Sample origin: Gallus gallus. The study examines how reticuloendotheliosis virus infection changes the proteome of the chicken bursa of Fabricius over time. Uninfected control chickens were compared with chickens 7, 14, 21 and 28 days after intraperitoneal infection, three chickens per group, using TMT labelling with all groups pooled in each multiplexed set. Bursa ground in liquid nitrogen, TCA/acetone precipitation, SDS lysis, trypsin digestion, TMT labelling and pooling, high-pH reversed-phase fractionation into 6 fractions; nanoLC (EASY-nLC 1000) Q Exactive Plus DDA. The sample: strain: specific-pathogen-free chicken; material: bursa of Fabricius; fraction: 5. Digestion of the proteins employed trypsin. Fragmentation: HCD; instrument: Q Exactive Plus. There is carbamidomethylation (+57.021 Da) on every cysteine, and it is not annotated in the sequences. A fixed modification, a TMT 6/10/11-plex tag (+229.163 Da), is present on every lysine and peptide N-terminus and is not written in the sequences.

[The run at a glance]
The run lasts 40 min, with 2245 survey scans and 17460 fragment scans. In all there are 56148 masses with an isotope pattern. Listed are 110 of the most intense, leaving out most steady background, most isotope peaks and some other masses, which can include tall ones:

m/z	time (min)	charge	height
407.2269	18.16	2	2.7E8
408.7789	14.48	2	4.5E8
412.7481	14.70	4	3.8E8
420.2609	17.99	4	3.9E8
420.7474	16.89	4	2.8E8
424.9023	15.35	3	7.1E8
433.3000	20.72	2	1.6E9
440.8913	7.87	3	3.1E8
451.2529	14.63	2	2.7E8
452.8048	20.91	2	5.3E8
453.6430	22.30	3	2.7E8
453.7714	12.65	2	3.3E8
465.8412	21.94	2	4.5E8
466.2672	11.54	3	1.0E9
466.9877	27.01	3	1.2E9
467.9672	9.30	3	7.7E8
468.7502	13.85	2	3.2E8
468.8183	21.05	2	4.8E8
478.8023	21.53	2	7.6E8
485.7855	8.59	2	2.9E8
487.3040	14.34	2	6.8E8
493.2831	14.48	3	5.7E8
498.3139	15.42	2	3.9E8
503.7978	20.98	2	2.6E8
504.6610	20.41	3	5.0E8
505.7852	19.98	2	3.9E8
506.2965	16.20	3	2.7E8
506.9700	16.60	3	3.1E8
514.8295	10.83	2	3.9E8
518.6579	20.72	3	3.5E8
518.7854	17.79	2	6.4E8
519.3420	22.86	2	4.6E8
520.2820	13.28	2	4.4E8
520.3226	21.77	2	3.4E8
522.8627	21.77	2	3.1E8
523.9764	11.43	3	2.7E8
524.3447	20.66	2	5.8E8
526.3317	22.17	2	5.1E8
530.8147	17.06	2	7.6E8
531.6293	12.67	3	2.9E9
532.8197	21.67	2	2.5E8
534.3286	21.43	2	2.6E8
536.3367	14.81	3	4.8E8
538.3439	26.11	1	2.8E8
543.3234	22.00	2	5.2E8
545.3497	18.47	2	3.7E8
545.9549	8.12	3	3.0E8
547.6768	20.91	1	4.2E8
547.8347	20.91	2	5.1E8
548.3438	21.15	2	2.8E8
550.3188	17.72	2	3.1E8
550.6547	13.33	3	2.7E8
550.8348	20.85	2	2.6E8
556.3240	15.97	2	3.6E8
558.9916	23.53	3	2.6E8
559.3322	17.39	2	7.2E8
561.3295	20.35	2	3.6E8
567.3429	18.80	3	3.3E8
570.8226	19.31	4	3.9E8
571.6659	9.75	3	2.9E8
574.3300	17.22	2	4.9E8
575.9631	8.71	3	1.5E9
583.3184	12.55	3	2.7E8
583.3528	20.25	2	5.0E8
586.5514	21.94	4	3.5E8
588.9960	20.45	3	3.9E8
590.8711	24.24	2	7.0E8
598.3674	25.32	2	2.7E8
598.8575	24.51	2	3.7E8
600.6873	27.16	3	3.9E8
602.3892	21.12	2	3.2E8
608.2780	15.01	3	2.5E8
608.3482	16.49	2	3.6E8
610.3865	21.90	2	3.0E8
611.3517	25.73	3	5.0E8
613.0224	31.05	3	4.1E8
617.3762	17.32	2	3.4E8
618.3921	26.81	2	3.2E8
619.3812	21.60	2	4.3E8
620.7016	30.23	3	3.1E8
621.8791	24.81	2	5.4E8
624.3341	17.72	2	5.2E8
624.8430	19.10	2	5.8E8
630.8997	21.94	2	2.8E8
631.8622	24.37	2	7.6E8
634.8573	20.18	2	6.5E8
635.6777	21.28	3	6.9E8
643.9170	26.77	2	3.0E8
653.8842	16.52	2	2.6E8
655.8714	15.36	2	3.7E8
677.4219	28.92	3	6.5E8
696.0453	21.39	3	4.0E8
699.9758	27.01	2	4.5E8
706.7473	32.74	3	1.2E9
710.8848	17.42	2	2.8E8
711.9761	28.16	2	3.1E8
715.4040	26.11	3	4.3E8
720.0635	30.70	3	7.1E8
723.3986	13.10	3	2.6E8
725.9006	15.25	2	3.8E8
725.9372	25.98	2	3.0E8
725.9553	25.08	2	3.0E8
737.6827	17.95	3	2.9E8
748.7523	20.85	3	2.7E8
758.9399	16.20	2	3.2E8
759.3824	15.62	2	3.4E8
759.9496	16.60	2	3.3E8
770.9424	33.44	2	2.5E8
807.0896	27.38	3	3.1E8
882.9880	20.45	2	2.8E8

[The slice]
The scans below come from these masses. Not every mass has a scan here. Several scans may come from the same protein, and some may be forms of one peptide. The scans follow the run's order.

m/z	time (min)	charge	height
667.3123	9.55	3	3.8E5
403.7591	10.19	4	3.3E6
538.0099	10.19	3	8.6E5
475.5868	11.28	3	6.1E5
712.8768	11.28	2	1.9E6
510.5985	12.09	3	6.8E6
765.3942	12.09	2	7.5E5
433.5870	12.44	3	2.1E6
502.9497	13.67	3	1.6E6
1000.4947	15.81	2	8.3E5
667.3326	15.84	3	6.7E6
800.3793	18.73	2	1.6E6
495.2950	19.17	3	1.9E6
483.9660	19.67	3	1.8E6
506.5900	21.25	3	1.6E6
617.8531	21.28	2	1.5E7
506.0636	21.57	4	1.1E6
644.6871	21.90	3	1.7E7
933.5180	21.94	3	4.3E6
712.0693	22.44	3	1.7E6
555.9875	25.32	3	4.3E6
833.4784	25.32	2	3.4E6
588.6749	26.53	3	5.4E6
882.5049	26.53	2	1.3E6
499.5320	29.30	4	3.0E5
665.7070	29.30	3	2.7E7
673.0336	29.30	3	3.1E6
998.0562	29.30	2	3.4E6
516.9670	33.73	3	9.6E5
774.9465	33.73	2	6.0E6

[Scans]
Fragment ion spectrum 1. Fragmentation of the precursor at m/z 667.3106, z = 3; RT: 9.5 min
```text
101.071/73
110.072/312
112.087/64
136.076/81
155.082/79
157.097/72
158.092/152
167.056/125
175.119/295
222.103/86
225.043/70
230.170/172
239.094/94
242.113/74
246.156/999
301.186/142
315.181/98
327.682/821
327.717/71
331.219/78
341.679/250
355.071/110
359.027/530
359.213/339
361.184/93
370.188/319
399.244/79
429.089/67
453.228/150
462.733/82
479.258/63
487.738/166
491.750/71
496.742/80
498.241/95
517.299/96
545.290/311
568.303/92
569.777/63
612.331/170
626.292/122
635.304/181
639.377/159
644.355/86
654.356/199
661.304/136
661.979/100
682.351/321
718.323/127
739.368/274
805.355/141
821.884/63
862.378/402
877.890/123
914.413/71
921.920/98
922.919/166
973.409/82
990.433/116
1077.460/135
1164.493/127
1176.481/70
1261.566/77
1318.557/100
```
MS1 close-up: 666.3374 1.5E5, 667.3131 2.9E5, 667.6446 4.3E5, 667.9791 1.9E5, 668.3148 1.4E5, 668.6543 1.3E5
Annotated peaks:
101.071 → immonium Q
110.072 → immonium H
112.087 → immonium R-NH3
136.076 → immonium Y
155.082 → int(GP)
158.092 → y1-NH3
175.119 → y1
230.170 → cleaved tag
242.113 → int(GPS)
246.156 → y2
331.219 → a1
341.679 → b3^2+
359.213 → b1
361.184 → y3
370.188 → b4^2+
453.228 → b6-H2O^2+
496.742 → b7-H2O^2+
498.241 → y4
517.299 → a2
545.290 → b2
569.777 → b8^2+
654.356 → a3
661.304 → y5
682.351 → b3
718.323 → y6
739.368 → b4
805.355 → y7
862.378 → y8
877.890 → b14^2+
973.409 → y9-NH3
990.433 → y9
1077.460 → y10
1164.493 → y11
1261.566 → y12
1318.557 → y13
Top hit: EWHGPSSQGSGYHDAR
Certainty: very high
From: SAFB-like transcription modulator (SLTM, A0A8V0ZSL6)

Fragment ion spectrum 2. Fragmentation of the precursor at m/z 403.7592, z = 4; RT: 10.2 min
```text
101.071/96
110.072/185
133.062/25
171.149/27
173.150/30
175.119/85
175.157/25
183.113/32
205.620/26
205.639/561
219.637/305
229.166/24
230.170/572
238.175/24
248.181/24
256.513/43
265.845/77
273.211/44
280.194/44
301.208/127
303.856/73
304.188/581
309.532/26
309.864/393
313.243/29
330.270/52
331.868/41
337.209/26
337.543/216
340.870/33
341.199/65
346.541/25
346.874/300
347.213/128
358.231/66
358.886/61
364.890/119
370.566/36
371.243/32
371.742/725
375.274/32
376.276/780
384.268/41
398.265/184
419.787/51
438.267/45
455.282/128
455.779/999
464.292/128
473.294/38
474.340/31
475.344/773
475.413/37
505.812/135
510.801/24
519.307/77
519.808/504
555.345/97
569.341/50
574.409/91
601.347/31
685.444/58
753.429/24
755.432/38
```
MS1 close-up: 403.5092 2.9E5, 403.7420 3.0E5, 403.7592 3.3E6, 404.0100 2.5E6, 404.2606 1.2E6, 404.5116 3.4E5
Annotated peaks:
101.071 → immonium Q
110.072 → immonium H
219.637 → b2^2+
230.170 → cleaved tag
238.175 → y2^2+
265.845 → b3^3+
273.211 → a1
301.208 → b1
304.188 → b4^3+
346.874 → b5^3+
376.276 → y1
398.265 → b3^2+
438.267 → b2
455.779 → b4^2+
473.294 → int(KD)
475.344 → y2
510.801 → b5-H2O^2+
519.808 → b5^2+
569.341 → b6^2+
574.409 → y3
601.347 → int(KDQ)
685.444 → y4-NH3
Top hit: AHKDQVVK
Certainty: very high
From: IQ motif containing GTPase activating protein 3 (IQGAP1, A0A8V0WZC4)

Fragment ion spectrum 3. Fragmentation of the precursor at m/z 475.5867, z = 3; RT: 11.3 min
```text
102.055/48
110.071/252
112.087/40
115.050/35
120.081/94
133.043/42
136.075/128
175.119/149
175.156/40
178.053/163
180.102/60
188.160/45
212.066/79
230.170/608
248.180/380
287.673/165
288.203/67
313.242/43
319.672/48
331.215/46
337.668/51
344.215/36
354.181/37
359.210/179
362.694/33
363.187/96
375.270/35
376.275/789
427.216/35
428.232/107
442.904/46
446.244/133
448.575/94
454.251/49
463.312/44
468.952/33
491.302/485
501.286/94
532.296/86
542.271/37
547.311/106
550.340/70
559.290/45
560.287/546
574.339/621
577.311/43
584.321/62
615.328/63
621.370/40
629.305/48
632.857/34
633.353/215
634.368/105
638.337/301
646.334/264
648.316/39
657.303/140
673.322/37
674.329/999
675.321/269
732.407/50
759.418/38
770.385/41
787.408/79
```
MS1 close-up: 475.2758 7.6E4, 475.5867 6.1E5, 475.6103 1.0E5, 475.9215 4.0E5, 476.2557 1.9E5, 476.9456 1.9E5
Annotated peaks:
102.055 → immonium E
230.170 → cleaved tag
287.673 → y3-CH4SO^2+
319.672 → y3^2+
331.215 → a1
359.210 → b1
376.275 → y1
428.232 → b2-H2O
446.244 → b2
454.251 → prec-CH4SO^3+
491.302 → y2
532.296 → a3
542.271 → b3-H2O
560.287 → b3
574.339 → y3-CH4SO
638.337 → y3
646.334 → a4
657.303 → b4-NH3
674.329 → b4
759.418 → a5
770.385 → b5-NH3
787.408 → b5
Top hit: ESNNIM(ox)DK
Certainty: very high
From: Isoleucine--tRNA ligase, cytoplasmic (IARS, A0A8V1AAK5)

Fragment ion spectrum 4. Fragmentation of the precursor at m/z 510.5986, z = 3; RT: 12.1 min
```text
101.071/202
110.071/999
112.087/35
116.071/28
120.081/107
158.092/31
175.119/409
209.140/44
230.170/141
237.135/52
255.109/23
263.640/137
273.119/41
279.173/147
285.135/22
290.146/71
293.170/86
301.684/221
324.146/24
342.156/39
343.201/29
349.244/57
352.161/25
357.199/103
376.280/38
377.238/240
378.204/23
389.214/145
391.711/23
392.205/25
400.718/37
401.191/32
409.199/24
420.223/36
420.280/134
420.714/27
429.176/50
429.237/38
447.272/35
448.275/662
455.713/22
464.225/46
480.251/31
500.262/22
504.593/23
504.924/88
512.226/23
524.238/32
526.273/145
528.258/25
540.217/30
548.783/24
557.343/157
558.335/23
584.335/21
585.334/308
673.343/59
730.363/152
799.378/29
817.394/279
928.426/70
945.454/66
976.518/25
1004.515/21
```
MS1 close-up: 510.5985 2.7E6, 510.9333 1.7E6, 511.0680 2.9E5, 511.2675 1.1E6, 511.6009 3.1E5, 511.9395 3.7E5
Annotated peaks:
101.071 → immonium Q
110.071 → immonium H
112.087 → immonium R-NH3
120.081 → immonium F
158.092 → y1-NH3
175.119 → y1
209.140 → int(HV-CO)
230.170 → cleaved tag
237.135 → int(HV)
263.640 → y4^2+
273.119 → y2-NH3
285.135 → int(FH)
290.146 → y2
293.170 → b3^2+
342.156 → int(GFH)
349.244 → a1
352.161 → int(HVD)
357.199 → b4^2+
377.238 → b1
389.214 → y3
391.711 → b5-H2O^2+
392.205 → b5-NH3^2+
400.718 → b5^2+
409.199 → y7^2+
420.223 → b6-H2O^2+
420.280 → a2
420.714 → b6-NH3^2+
448.275 → b2
464.225 → y8-H2O^2+
504.593 → prec-H2O^3+
504.924 → prec-NH3^3+
526.273 → y4
557.343 → a3
585.334 → b3
673.343 → y5
730.363 → y6
799.378 → y7-H2O
817.394 → y7
928.426 → y8-NH3
945.454 → y8
976.518 → a7
1004.515 → b7
Top hit: FAHQSGFHVDR
Certainty: very high
From: Isoleucine--tRNA ligase, cytoplasmic (IARS, A0A8V1AAK5)

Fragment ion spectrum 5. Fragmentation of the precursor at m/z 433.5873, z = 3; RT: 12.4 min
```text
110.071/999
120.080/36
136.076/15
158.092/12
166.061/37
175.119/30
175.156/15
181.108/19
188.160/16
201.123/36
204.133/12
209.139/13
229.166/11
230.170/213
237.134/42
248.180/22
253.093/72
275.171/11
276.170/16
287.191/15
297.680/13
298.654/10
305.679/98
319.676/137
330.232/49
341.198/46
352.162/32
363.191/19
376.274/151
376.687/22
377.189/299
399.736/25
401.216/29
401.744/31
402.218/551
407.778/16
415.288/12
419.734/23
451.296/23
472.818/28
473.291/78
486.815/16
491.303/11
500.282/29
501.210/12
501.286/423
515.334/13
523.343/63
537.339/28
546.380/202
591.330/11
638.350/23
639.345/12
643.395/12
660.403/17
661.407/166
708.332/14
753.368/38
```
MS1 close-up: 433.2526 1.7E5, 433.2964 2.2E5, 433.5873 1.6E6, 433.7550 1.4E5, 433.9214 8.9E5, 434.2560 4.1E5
Annotated peaks:
110.071 → immonium H
209.139 → int(VH-CO)
230.170 → cleaved tag
237.134 → int(VH)
253.093 → int(HD)
287.191 → b1
319.676 → b4^2+
352.162 → int(DVH)
376.274 → y1
377.189 → b5^2+
399.736 → y5^2+
402.218 → b2
415.288 → y2-H2O
473.291 → a3
501.286 → b3
546.380 → y3
638.350 → b4
643.395 → y4-H2O
661.407 → y4
753.368 → b5
Top hit: GDVHDIGK
Certainty: very high
From: Methionine synthase (MTR, A0A8V0Y243)

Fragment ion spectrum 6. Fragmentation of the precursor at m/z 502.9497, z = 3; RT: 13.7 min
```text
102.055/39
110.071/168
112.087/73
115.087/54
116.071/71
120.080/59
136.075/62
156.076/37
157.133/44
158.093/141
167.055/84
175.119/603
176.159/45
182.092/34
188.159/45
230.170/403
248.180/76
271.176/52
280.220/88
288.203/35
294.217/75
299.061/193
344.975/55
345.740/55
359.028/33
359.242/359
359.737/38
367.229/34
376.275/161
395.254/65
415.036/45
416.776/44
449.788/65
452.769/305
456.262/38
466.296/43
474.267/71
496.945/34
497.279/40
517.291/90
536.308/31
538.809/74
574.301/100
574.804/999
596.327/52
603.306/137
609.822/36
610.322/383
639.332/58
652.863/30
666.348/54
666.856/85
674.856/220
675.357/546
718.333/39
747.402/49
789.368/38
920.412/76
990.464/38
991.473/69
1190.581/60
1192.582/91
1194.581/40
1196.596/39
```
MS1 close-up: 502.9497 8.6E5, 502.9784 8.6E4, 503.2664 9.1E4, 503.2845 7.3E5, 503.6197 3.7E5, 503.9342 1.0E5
Annotated peaks:
102.055 → immonium E
112.087 → immonium R-NH3
158.093 → y1-NH3
175.119 → y1
230.170 → cleaved tag
271.176 → y2-NH3
288.203 → y2
294.217 → b1^2+
359.242 → y3
359.737 → b2^2+
395.254 → b3^2+
452.769 → b4^2+
474.267 → y4
496.945 → prec-H2O^3+
497.279 → prec-NH3^3+
517.291 → b5^2+
574.804 → b6^2+
603.306 → y5
610.322 → b7^2+
718.333 → y6
789.368 → y7
920.412 → y8
Top hit: KMADEDALR
Certainty: very high
From: E3 ubiquitin-protein ligase BRE1A (RNF20, Q5ZLS3)

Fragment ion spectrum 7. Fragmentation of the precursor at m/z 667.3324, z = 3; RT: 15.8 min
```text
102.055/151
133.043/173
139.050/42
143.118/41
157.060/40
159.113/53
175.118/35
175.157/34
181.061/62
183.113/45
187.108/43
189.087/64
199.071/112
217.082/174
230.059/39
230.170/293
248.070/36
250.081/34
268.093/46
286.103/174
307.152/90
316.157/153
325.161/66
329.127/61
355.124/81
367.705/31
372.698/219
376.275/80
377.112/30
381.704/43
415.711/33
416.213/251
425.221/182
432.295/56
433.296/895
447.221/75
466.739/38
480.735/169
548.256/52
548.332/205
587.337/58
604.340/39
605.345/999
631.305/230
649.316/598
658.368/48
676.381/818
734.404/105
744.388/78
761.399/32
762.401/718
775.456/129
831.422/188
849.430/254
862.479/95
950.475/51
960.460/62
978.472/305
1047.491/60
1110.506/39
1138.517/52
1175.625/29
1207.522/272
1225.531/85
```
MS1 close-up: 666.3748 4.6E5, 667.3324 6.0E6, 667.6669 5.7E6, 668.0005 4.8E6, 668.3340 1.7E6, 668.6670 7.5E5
Annotated peaks:
102.055 → immonium E
133.043 → immonium C(cam)
159.113 → int(SV-CO)
187.108 → int(SV)
189.087 → int(SE-CO)
199.071 → int(SE-H2O)
217.082 → int(SE)
230.059 → int(CS-H2O)
230.170 → cleaved tag
248.070 → int(CS)
376.275 → y1
377.112 → int(SEC)
433.296 → y2
447.221 → b2
587.337 → y4-H2O
605.345 → y4
631.305 → b4-H2O
649.316 → b4
658.368 → y5-H2O
676.381 → y5
734.404 → a5
744.388 → b5-H2O
762.401 → b5
775.456 → y6
831.422 → b6-H2O
849.430 → b6
862.479 → y7
950.475 → a7
960.460 → b7-H2O
978.472 → b7
1110.506 → a8
1138.517 → b8
1207.522 → b9-H2O
1225.531 → b9
Top hit: GCTTISECSVAGDGK
Certainty: very high
From: Phospholipase A2 inhibitor and LY6/PLAUR domain containing (PINLYP, A0A8V0YA07)

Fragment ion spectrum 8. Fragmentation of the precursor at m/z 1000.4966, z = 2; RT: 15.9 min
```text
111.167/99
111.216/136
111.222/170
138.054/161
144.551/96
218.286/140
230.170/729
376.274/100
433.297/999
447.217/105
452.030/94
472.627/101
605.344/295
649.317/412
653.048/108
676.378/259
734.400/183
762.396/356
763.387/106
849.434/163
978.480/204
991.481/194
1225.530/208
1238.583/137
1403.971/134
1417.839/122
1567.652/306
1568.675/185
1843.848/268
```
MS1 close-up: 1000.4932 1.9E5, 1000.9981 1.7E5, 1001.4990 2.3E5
Same neutral mass as scan 7, in a different charge state and at about the same time. The peaks in common include scan 7's b5, b6, b7, b9, y1, y2, y4 and y5.
Annotated peaks:
230.170 → cleaved tag
376.274 → y1
433.297 → y2
447.217 → b2
605.344 → y4
649.317 → b4
676.378 → y5
734.400 → a5
762.396 → b5
849.434 → b6
978.480 → b7
991.481 → prec-H2O^2+
1225.530 → b9
1238.583 → y10
Top hit: GCTTISECSVAGDGK
Certainty: very high
From: Phospholipase A2 inhibitor and LY6/PLAUR domain containing (PINLYP, A0A8V0YA07)

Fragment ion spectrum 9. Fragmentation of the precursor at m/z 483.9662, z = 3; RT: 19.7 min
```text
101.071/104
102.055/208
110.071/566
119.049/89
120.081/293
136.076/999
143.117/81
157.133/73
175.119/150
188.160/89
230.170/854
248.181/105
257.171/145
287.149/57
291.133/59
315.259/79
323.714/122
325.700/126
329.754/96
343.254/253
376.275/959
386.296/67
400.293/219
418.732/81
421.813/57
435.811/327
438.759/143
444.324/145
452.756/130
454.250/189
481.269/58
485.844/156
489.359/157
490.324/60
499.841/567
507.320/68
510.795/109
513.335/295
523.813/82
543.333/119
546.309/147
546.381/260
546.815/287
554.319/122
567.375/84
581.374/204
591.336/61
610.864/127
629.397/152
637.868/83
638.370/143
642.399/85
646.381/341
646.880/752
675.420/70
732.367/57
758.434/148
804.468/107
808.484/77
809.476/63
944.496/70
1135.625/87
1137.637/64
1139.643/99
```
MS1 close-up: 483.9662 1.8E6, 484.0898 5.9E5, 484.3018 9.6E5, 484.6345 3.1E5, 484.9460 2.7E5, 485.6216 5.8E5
Annotated peaks:
102.055 → immonium E
120.081 → immonium F
230.170 → cleaved tag
315.259 → a1
323.714 → b3^2+
343.254 → b1
376.275 → y1
452.756 → b5^2+
481.269 → b6^2+
489.359 → y2
490.324 → b2
546.381 → y3
554.319 → y7^2+
629.397 → b3-NH3
675.420 → y4
758.434 → b4-NH3
804.468 → y5
944.496 → b6-NH3
Top hit: IFREEGLK
Certainty: very high
From: Solute carrier family 25 member 30 (SLC25A30, A0A8V0XL25)

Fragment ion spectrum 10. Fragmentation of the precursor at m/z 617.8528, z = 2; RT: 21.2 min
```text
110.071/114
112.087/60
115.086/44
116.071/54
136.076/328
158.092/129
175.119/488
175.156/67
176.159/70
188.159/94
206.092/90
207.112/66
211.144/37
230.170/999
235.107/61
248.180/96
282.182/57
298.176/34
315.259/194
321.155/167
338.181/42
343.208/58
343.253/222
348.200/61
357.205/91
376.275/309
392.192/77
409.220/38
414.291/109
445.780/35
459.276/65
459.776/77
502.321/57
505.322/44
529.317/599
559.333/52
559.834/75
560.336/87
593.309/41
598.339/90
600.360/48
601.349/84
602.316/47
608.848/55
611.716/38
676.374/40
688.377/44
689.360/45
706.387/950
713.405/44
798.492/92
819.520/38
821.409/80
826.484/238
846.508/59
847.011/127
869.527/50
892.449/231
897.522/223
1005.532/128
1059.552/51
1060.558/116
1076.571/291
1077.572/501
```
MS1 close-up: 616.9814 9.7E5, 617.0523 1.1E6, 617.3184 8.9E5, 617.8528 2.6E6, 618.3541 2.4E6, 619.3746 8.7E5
Annotated peaks:
112.087 → immonium R-NH3
136.076 → immonium Y
158.092 → y1-NH3
175.119 → y1
207.112 → int(AY-CO)
211.144 → int(PL)
230.170 → cleaved tag
235.107 → int(AY)
282.182 → int(PLA)
298.176 → int(SPL)
315.259 → a1
321.155 → y2-NH3
338.181 → y2
343.253 → b1
392.192 → y3-NH3
409.220 → y3
414.291 → b2
529.317 → b3
598.339 → b4-H2O
608.848 → prec-H2O^2+
688.377 → y6-H2O
689.360 → y6-NH3
706.387 → y6
713.405 → b5
798.492 → a6
821.409 → y7
826.484 → b6
869.527 → a7
892.449 → y8
897.522 → b7
Top hit: LADSPLAYR
Certainty: very high
From: RNA-binding protein 14 (RBM14, A0A8V0X366)

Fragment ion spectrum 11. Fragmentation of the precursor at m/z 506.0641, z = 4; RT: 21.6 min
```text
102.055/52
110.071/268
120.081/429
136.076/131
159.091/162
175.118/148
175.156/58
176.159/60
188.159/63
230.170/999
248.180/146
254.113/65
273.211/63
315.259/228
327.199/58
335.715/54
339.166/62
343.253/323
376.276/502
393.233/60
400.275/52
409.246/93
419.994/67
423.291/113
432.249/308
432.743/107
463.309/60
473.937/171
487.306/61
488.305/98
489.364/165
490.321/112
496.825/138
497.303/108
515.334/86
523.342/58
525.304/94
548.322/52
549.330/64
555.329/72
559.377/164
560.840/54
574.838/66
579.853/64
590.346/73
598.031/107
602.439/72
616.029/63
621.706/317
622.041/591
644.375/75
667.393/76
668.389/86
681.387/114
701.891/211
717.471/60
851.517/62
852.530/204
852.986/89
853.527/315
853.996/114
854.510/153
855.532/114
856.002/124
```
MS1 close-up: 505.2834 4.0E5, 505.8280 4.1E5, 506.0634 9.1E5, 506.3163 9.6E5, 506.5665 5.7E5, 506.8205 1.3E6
Annotated peaks:
102.055 → immonium E
120.081 → immonium F
230.170 → cleaved tag
376.276 → y1
473.937 → b8^3+
489.364 → y2
515.334 → y7^2+
525.304 → b5^2+
549.330 → b10^3+
574.838 → b6^2+
579.853 → y8^2+
602.439 → y3
644.375 → y9^2+
701.891 → b8-NH3^2+
717.471 → y4
Top hit: FKEEGVRDILK
Certainty: very high
From: Isoleucine--tRNA ligase, cytoplasmic (IARS, A0A8V1AAK5)

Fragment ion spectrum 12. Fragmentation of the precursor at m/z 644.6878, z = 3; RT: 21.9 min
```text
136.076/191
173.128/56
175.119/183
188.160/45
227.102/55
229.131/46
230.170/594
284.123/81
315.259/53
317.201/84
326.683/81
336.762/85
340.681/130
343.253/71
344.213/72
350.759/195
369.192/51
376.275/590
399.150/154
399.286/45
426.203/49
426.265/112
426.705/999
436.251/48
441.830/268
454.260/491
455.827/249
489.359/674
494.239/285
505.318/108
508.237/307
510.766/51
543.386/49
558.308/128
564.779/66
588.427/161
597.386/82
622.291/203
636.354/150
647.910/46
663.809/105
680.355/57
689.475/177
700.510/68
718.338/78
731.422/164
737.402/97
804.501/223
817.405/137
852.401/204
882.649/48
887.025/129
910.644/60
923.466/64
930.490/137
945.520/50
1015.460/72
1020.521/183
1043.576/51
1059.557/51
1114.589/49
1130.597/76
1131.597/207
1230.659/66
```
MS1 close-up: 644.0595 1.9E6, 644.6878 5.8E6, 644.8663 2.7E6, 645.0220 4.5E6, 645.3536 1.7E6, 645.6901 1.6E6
Annotated peaks:
136.076 → immonium Y
227.102 → int(PE)
230.170 → cleaved tag
284.123 → int(PEG)
317.201 → b1
340.681 → b4^2+
369.192 → b5^2+
376.275 → y1
399.150 → int(PEGD)
426.265 → a2
426.705 → b6^2+
436.251 → b2-H2O
454.260 → b2
489.359 → y2
508.237 → b7^2+
564.779 → b8^2+
588.427 → y3
622.291 → b9^2+
663.809 → b10-H2O^2+
680.355 → b4
689.475 → y4
804.501 → y5
852.401 → b6
1015.460 → b7
Top hit: SHPEGDYLDTVIK
Certainty: very high
From: Isoleucine--tRNA ligase, cytoplasmic (IARS, A0A8V1AAK5)

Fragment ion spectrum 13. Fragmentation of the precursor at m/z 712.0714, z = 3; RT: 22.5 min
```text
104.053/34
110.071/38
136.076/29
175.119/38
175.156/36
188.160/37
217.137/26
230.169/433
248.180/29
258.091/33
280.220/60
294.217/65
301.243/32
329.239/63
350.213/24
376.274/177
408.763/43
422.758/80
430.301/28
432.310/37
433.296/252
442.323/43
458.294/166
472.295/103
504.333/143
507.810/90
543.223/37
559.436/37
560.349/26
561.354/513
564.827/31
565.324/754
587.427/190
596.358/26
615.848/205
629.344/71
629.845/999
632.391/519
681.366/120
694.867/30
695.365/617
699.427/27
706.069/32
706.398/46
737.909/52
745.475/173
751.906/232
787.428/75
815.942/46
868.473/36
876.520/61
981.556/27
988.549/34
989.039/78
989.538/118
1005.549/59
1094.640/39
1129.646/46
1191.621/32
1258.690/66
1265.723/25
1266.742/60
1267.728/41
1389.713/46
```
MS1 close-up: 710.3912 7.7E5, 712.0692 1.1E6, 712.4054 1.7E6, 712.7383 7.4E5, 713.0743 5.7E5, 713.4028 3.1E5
Annotated peaks:
104.053 → immonium M
230.169 → cleaved tag
258.091 → int(PC)
294.217 → b1^2+
376.274 → y1
422.758 → b3^2+
433.296 → y2
472.295 → b4^2+
504.333 → y3
507.810 → b5^2+
543.223 → int(PCVAD)
559.436 → a1
561.354 → y4
565.324 → b6^2+
587.427 → b1
629.845 → b7^2+
632.391 → y5
695.365 → b8^2+
706.069 → prec-H2O^3+
706.398 → prec-NH3^3+
745.475 → y6
751.906 → b9^2+
787.428 → b10^2+
815.942 → b11^2+
876.520 → y7
1005.549 → y8
1129.646 → b6
1191.621 → y10
1258.690 → b7
1389.713 → b8
Top hit: KPCVADEMLAGAGK
Certainty: very high
From: G-patch domain containing 8 (GPATCH8, A0A8V0ZAW2)
Probably mixed in: VLINSAGYK [z=2] - b2 442.323, y3 596.358, y6 868.473, y7 981.556, y8 1094.640

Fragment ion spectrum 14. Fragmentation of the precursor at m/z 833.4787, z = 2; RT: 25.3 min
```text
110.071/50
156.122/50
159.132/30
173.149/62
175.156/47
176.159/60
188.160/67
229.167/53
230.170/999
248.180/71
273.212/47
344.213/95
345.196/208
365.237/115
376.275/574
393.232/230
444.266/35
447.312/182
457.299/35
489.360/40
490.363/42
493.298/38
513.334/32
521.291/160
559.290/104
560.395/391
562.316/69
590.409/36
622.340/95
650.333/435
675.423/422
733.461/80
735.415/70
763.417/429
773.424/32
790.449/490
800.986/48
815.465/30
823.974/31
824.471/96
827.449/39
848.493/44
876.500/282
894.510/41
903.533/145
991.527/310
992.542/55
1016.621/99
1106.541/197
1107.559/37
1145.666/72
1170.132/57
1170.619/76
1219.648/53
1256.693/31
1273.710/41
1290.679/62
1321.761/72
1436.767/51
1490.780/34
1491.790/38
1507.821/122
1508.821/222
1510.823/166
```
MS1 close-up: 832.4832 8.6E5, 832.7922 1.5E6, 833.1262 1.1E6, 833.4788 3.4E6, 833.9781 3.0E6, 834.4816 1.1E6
Annotated peaks:
230.170 → cleaved tag
365.237 → a1
376.275 → y1
393.232 → b1
447.312 → y2
493.298 → a2
521.291 → b2
560.395 → y3
622.340 → a3
650.333 → b3
675.423 → y4
763.417 → b4
773.424 → y5-NH3
790.449 → y5
824.471 → prec-H2O^2+
876.500 → b5
903.533 → y6
991.527 → b6
1016.621 → y7
1145.666 → y8
1219.648 → b8
1256.693 → y9-NH3
1273.710 → y9
1290.679 → b9
Top hit: YQELIN(deam)DIAK
Certainty: very high
From: IQ motif containing GTPase activating protein 3 (IQGAP1, A0A8V0WZC4)

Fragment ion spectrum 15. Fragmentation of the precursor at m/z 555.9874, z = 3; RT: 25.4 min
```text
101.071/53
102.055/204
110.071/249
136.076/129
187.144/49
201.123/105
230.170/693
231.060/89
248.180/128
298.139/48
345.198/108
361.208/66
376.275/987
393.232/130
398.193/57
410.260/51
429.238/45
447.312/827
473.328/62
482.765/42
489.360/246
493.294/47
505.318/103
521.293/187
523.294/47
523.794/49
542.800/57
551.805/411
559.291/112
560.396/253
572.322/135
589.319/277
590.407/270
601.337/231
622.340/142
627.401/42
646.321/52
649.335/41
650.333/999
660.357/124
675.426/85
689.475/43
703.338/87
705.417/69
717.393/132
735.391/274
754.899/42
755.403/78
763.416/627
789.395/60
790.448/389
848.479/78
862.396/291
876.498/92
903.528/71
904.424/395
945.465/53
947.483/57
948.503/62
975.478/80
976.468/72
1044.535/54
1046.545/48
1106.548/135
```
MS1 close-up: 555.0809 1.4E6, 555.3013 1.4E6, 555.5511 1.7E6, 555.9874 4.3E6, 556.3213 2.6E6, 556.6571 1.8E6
Same neutral mass as scan 14, at another charge and at about the same time. The peaks in common include that scan's b4, b5, y1, y2, y3, y4, y5 and y6.
Annotated peaks:
101.071 → immonium Q
102.055 → immonium E
136.076 → immonium Y
230.170 → cleaved tag
231.060 → int(N(deam)D)
376.275 → y1
393.232 → b1
447.312 → y2
493.294 → a2
521.293 → b2
560.396 → y3
622.340 → a3
650.333 → b3
675.426 → y4
763.416 → b4
790.448 → y5
876.498 → b5
903.528 → y6
1106.548 → b7
Top hit: YQELIN(deam)DIAK
Certainty: very high
From: IQ motif containing GTPase activating protein 3 (IQGAP1, A0A8V0WZC4)

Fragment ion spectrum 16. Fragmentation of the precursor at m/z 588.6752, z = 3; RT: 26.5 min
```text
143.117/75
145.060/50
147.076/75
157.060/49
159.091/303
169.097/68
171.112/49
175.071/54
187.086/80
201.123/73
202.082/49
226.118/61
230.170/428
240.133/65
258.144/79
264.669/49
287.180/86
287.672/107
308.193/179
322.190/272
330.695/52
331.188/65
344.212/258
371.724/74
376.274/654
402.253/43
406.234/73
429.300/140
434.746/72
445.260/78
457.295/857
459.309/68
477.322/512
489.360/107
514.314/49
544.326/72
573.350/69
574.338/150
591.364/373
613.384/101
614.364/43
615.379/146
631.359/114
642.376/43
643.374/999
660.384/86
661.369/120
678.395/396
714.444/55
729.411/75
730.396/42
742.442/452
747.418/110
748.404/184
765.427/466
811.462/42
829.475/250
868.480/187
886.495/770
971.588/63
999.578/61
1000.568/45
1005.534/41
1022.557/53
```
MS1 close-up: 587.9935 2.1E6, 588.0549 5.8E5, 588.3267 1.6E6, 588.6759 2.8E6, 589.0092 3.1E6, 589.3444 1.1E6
Annotated peaks:
143.117 → int(GL-CO)
145.060 → int(SG)
147.076 → int(SS-CO)
157.060 → int(SS-H2O)
159.091 → immonium W
171.112 → int(GL)
175.071 → int(SS)
201.123 → int(LS)
202.082 → int(SN)
230.170 → cleaved tag
240.133 → int(SGL-H2O)
258.144 → int(SGL)
287.180 → y3-H2O^2+
287.672 → y3-NH3^2+
330.695 → y4-H2O^2+
331.188 → y4-NH3^2+
344.212 → b1
376.274 → y1
429.300 → a2
457.295 → b2
459.309 → y2-H2O
477.322 → y2
573.350 → y3-H2O
574.338 → y3-NH3
591.364 → y3
615.379 → a3
643.374 → b3
660.384 → y4-H2O
661.369 → y4-NH3
678.395 → y4
714.444 → a4
742.442 → b4
747.418 → y5-H2O
748.404 → y5-NH3
765.427 → y5
811.462 → b5-H2O
829.475 → b5
868.480 → b6-H2O
886.495 → b6
971.588 → a7
999.578 → b7
1005.534 → y8-NH3
1022.557 → y8
Top hit: NLWVSGLSSNTK
Certainty: very high
From: SAFB-like transcription modulator (SLTM, A0A8V0ZSL6)

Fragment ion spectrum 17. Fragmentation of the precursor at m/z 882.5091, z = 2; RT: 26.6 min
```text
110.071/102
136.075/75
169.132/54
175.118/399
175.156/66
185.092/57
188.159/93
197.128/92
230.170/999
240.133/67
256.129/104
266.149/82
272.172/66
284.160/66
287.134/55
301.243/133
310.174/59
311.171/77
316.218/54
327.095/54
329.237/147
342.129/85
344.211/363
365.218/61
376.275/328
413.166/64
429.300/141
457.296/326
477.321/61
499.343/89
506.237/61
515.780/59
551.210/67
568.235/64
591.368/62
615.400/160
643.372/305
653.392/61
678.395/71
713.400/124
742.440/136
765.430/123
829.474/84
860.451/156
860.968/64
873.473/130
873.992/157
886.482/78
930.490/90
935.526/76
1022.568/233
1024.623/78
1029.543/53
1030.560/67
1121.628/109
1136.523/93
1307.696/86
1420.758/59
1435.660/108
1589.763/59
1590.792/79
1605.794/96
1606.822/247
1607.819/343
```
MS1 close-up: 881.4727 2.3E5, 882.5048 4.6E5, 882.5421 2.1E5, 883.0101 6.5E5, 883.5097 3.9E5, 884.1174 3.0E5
Same neutral mass as scan 16, at another charge and at about the same time. The peaks in common include that scan's b5, b6, y1, y2, y3, y4, y5 and y8.
Annotated peaks:
230.170 → cleaved tag
316.218 → a1
344.211 → b1
376.275 → y1
429.300 → a2
457.296 → b2
477.321 → y2
591.368 → y3
643.372 → b3
678.395 → y4
742.440 → b4
765.430 → y5
829.474 → b5
873.992 → prec-NH3^2+
886.482 → b6
935.526 → y7
1022.568 → y8
1121.628 → y9
1307.696 → y10
Top hit: NLWVSGLSSNTK
Certainty: very high
From: SAFB-like transcription modulator (SLTM, A0A8V0ZSL6)

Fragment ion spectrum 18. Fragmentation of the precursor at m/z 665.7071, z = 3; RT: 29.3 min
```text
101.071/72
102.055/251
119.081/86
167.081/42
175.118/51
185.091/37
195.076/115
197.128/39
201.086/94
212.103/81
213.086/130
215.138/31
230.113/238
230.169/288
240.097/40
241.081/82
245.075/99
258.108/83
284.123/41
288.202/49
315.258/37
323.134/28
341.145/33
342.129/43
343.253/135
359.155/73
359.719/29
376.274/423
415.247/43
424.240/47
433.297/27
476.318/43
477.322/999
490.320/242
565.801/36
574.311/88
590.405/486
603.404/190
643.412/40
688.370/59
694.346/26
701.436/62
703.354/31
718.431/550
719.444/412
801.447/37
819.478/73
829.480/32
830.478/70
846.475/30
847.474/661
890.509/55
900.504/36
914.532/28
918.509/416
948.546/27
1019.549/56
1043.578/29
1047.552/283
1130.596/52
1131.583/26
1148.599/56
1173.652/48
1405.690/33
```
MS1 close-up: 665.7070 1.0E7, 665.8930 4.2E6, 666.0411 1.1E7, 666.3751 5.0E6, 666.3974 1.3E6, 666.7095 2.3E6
Annotated peaks:
101.071 → immonium Q
102.055 → immonium E
197.128 → int(IT-H2O)
201.086 → int(EA)
212.103 → int(TQ-H2O)
215.138 → int(IT)
230.113 → int(TQ)
230.169 → cleaved tag
240.097 → int(QE-H2O)
245.075 → int(DE)
258.108 → int(QE)
315.258 → a1
341.145 → int(ETQ-H2O)
343.253 → b1
359.155 → int(ETQ)
376.274 → y1
415.247 → y5-H2O^2+
477.322 → y2
490.320 → b2
590.405 → y3
603.404 → b3
701.436 → y4-H2O
718.431 → b4
719.444 → y4
819.478 → a5
830.478 → y5-NH3
847.474 → b5
890.509 → a6
900.504 → b6-H2O
918.509 → b6
948.546 → y6
1047.552 → b7
1130.596 → b8-H2O
1148.599 → b8
1405.690 → b10
Top hit: LFLDEAETQEITK
Certainty: very high
From: Isoleucine--tRNA ligase, cytoplasmic (IARS, A0A8V1AAK5)

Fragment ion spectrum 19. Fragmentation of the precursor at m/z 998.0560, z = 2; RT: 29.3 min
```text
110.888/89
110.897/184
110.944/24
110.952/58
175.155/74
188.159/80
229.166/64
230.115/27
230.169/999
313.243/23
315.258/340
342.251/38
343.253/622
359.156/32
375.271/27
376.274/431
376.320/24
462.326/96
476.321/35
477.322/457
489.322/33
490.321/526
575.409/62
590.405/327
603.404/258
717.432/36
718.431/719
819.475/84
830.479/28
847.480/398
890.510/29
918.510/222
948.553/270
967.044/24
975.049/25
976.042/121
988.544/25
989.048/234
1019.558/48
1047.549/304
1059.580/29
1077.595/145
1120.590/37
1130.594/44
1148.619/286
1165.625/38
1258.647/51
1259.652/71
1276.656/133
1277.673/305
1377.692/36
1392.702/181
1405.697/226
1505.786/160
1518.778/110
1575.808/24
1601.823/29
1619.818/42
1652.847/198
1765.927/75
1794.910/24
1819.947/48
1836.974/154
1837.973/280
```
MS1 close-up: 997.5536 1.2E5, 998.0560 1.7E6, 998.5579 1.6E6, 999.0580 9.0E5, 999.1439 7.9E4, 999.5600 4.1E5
The same neutral mass as scan 18, in a different charge state and at about the same time. The peaks in common include that scan's b5, b6, b7, b10, y1, y2, y3 and y6.
Annotated peaks:
230.115 → int(TQ)
230.169 → cleaved tag
315.258 → a1
343.253 → b1
359.156 → int(ETQ)
376.274 → y1
462.326 → a2
477.322 → y2
490.321 → b2
575.409 → a3
590.405 → y3
603.404 → b3
718.431 → b4
819.475 → a5
830.479 → y5-NH3
847.480 → b5
890.510 → a6
918.510 → b6
948.553 → y6
989.048 → prec-H2O^2+
1019.558 → a7
1047.549 → b7
1059.580 → y7-H2O
1077.595 → y7
1130.594 → b8-H2O
1258.647 → b9-H2O
1259.652 → b9-H2O M+1
1276.656 → b9
1277.673 → y9
1392.702 → y10
1405.697 → b10
1505.786 → y11
1518.778 → b11
1601.823 → b12-H2O
1619.818 → b12
1652.847 → y12
Top hit: LFLDEAETQEITK
Certainty: very high
From: Isoleucine--tRNA ligase, cytoplasmic (IARS, A0A8V1AAK5)

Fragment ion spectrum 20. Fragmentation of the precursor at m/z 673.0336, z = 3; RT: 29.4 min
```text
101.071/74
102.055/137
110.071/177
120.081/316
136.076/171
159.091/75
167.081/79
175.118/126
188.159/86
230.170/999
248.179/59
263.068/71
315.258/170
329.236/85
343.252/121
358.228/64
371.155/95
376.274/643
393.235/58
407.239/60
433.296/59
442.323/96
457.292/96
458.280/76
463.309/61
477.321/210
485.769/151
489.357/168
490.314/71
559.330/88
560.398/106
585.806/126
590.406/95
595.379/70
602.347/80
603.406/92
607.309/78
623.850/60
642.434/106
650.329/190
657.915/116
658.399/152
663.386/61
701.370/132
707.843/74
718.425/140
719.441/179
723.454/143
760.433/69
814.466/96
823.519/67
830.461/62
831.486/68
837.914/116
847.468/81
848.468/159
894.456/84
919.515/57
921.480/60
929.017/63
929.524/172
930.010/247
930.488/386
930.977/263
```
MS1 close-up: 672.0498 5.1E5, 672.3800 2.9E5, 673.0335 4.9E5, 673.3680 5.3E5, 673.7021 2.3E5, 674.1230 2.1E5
Against scan 18, the neutral mass is about 21.98 Da heavier. The peaks in common include scan 18's b1, b2, b3, b4, b5, y1, y2 and y3.
Annotated peaks:
101.071 → immonium Q
102.055 → immonium E
120.081 → immonium F
230.170 → cleaved tag
315.258 → a1
343.252 → b1
376.274 → y1
477.321 → y2
485.769 → y6^2+
490.314 → b2
585.806 → y8^2+
590.406 → y3
603.406 → b3
650.329 → y9^2+
707.843 → y10^2+
718.425 → b4
837.914 → y12^2+
847.468 → b5
Top hit: LFLDEAETQEITK plus a sodium ion in place of a proton (+21.982 Da), site not determined
Certainty: high
From: Isoleucine--tRNA ligase, cytoplasmic (IARS, A0A8V1AAK5)

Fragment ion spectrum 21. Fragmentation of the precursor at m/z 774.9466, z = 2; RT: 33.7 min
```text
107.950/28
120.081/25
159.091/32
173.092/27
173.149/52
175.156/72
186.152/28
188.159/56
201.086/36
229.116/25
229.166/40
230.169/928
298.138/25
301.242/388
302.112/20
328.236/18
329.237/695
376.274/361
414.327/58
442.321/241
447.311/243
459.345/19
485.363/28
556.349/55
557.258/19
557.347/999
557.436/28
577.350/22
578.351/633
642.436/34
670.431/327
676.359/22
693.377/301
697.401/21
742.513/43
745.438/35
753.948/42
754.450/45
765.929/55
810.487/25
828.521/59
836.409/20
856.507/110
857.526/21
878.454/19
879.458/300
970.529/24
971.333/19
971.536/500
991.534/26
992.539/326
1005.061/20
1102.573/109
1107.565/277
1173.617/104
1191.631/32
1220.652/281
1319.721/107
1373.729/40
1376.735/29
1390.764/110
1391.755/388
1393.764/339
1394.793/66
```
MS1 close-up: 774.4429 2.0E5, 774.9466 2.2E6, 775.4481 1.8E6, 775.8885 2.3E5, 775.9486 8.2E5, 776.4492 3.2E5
Annotated peaks:
159.091 → immonium W
229.116 → int(ID)
230.169 → cleaved tag
301.242 → a1
302.112 → int(WD)
329.237 → b1
376.274 → y1
414.327 → a2
442.321 → b2
447.311 → y2
557.347 → b3
578.351 → y3
642.436 → a4
670.431 → b4
693.377 → y4
856.507 → b5
879.458 → y5
971.536 → b6
992.539 → y6
1102.573 → b7
1107.565 → y7
1173.617 → b8
1220.652 → y8
Top hit: VIDLWDMAK
Certainty: very high
From: LDL receptor related protein associated protein 1 (LRPAP1, A0A8V0YXE7)

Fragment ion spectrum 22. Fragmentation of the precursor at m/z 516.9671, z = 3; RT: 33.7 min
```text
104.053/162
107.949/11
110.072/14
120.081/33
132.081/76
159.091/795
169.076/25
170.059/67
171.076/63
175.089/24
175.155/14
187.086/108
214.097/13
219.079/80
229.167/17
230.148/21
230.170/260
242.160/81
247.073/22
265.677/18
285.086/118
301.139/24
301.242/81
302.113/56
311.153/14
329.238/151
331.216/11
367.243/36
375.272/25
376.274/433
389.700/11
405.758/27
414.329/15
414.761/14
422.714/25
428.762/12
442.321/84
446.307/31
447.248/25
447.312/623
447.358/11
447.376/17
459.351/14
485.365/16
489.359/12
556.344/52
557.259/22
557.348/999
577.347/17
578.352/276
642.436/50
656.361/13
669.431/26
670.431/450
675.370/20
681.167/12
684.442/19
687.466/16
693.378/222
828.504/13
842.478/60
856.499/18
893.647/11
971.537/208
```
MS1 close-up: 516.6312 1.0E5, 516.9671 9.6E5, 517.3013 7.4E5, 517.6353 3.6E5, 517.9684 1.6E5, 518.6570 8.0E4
Same neutral mass as scan 21, at another charge and at about the same time. The peaks in common include scan 21's b2, b3, b4, b6, y1, y2, y3 and y4.
Annotated peaks:
104.053 → immonium M
159.091 → immonium W
219.079 → int(DM-CO)
230.170 → cleaved tag
247.073 → int(DM)
301.242 → a1
302.113 → int(WD)
329.238 → b1
376.274 → y1
414.329 → a2
442.321 → b2
447.312 → y2
557.348 → b3
578.352 → y3
642.436 → a4
670.431 → b4
675.370 → y4-H2O
693.378 → y4
971.537 → b6
Top hit: VIDLWDMAK
Certainty: very high
From: LDL receptor related protein associated protein 1 (LRPAP1, A0A8V0YXE7)

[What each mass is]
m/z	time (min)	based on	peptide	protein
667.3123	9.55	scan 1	EWHGPSSQGSGYHDAR	SLTM
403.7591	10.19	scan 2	AHKDQVVK	IQGAP1
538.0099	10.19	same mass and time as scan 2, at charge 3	AHKDQVVK	IQGAP1
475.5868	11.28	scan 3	ESNNIM(ox)DK	IARS
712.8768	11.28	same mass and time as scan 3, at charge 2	ESNNIM(ox)DK	IARS
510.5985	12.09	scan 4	FAHQSGFHVDR	IARS
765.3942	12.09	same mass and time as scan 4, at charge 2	FAHQSGFHVDR	IARS
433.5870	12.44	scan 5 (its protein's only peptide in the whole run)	GDVHDIGK	MTR (rests on one peptide)
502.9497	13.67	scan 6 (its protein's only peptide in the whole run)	KMADEDALR	RNF20 (rests on one peptide)
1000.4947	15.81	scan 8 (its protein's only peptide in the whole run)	GCTTISECSVAGDGK	PINLYP (rests on one peptide)
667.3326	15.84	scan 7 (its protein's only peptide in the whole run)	GCTTISECSVAGDGK	PINLYP (rests on one peptide)
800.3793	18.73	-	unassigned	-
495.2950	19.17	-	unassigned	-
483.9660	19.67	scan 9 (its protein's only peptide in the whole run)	IFREEGLK	SLC25A30 (rests on one peptide)
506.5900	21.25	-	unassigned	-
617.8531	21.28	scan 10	LADSPLAYR	RBM14
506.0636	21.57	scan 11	FKEEGVRDILK	IARS
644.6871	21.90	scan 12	SHPEGDYLDTVIK	IARS
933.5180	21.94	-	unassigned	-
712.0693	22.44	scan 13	KPCVADEMLAGAGK	GPATCH8
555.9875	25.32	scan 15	YQELIN(deam)DIAK	IQGAP1
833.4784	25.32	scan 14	YQELIN(deam)DIAK	IQGAP1
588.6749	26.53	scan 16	NLWVSGLSSNTK	SLTM
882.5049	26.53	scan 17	NLWVSGLSSNTK	SLTM
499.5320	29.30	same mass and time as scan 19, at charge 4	LFLDEAETQEITK	IARS
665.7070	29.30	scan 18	LFLDEAETQEITK	IARS
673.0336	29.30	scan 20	LFLDEAETQEITK, carrying a sodium ion in place of a proton (+21.982 Da) at an undetermined site	IARS
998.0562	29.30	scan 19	LFLDEAETQEITK	IARS
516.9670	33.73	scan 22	VIDLWDMAK	LRPAP1
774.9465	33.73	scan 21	VIDLWDMAK	LRPAP1

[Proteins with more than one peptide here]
- Scans 1, 16 and 17: 2 peptides of SAFB-like transcription modulator (SLTM, A0A8V0ZSL6). These scans cover residues 392-403 and 969-984 of its 1036 residues.
- Scans 2, 14 and 15: 2 peptides of IQ motif containing GTPase activating protein 3 (IQGAP1, A0A8V0WZC4). These scans cover residues 836-843 and 1510-1519 of its 1689 residues.
- Scans 3, 4, 11, 12, 18, 19 and 20: 5 peptides of Isoleucine--tRNA ligase, cytoplasmic (IARS, A0A8V1AAK5). These scans cover residues 87-97, 656-666, 704-711, 1032-1044 and 1246-1258 of its 1281 residues.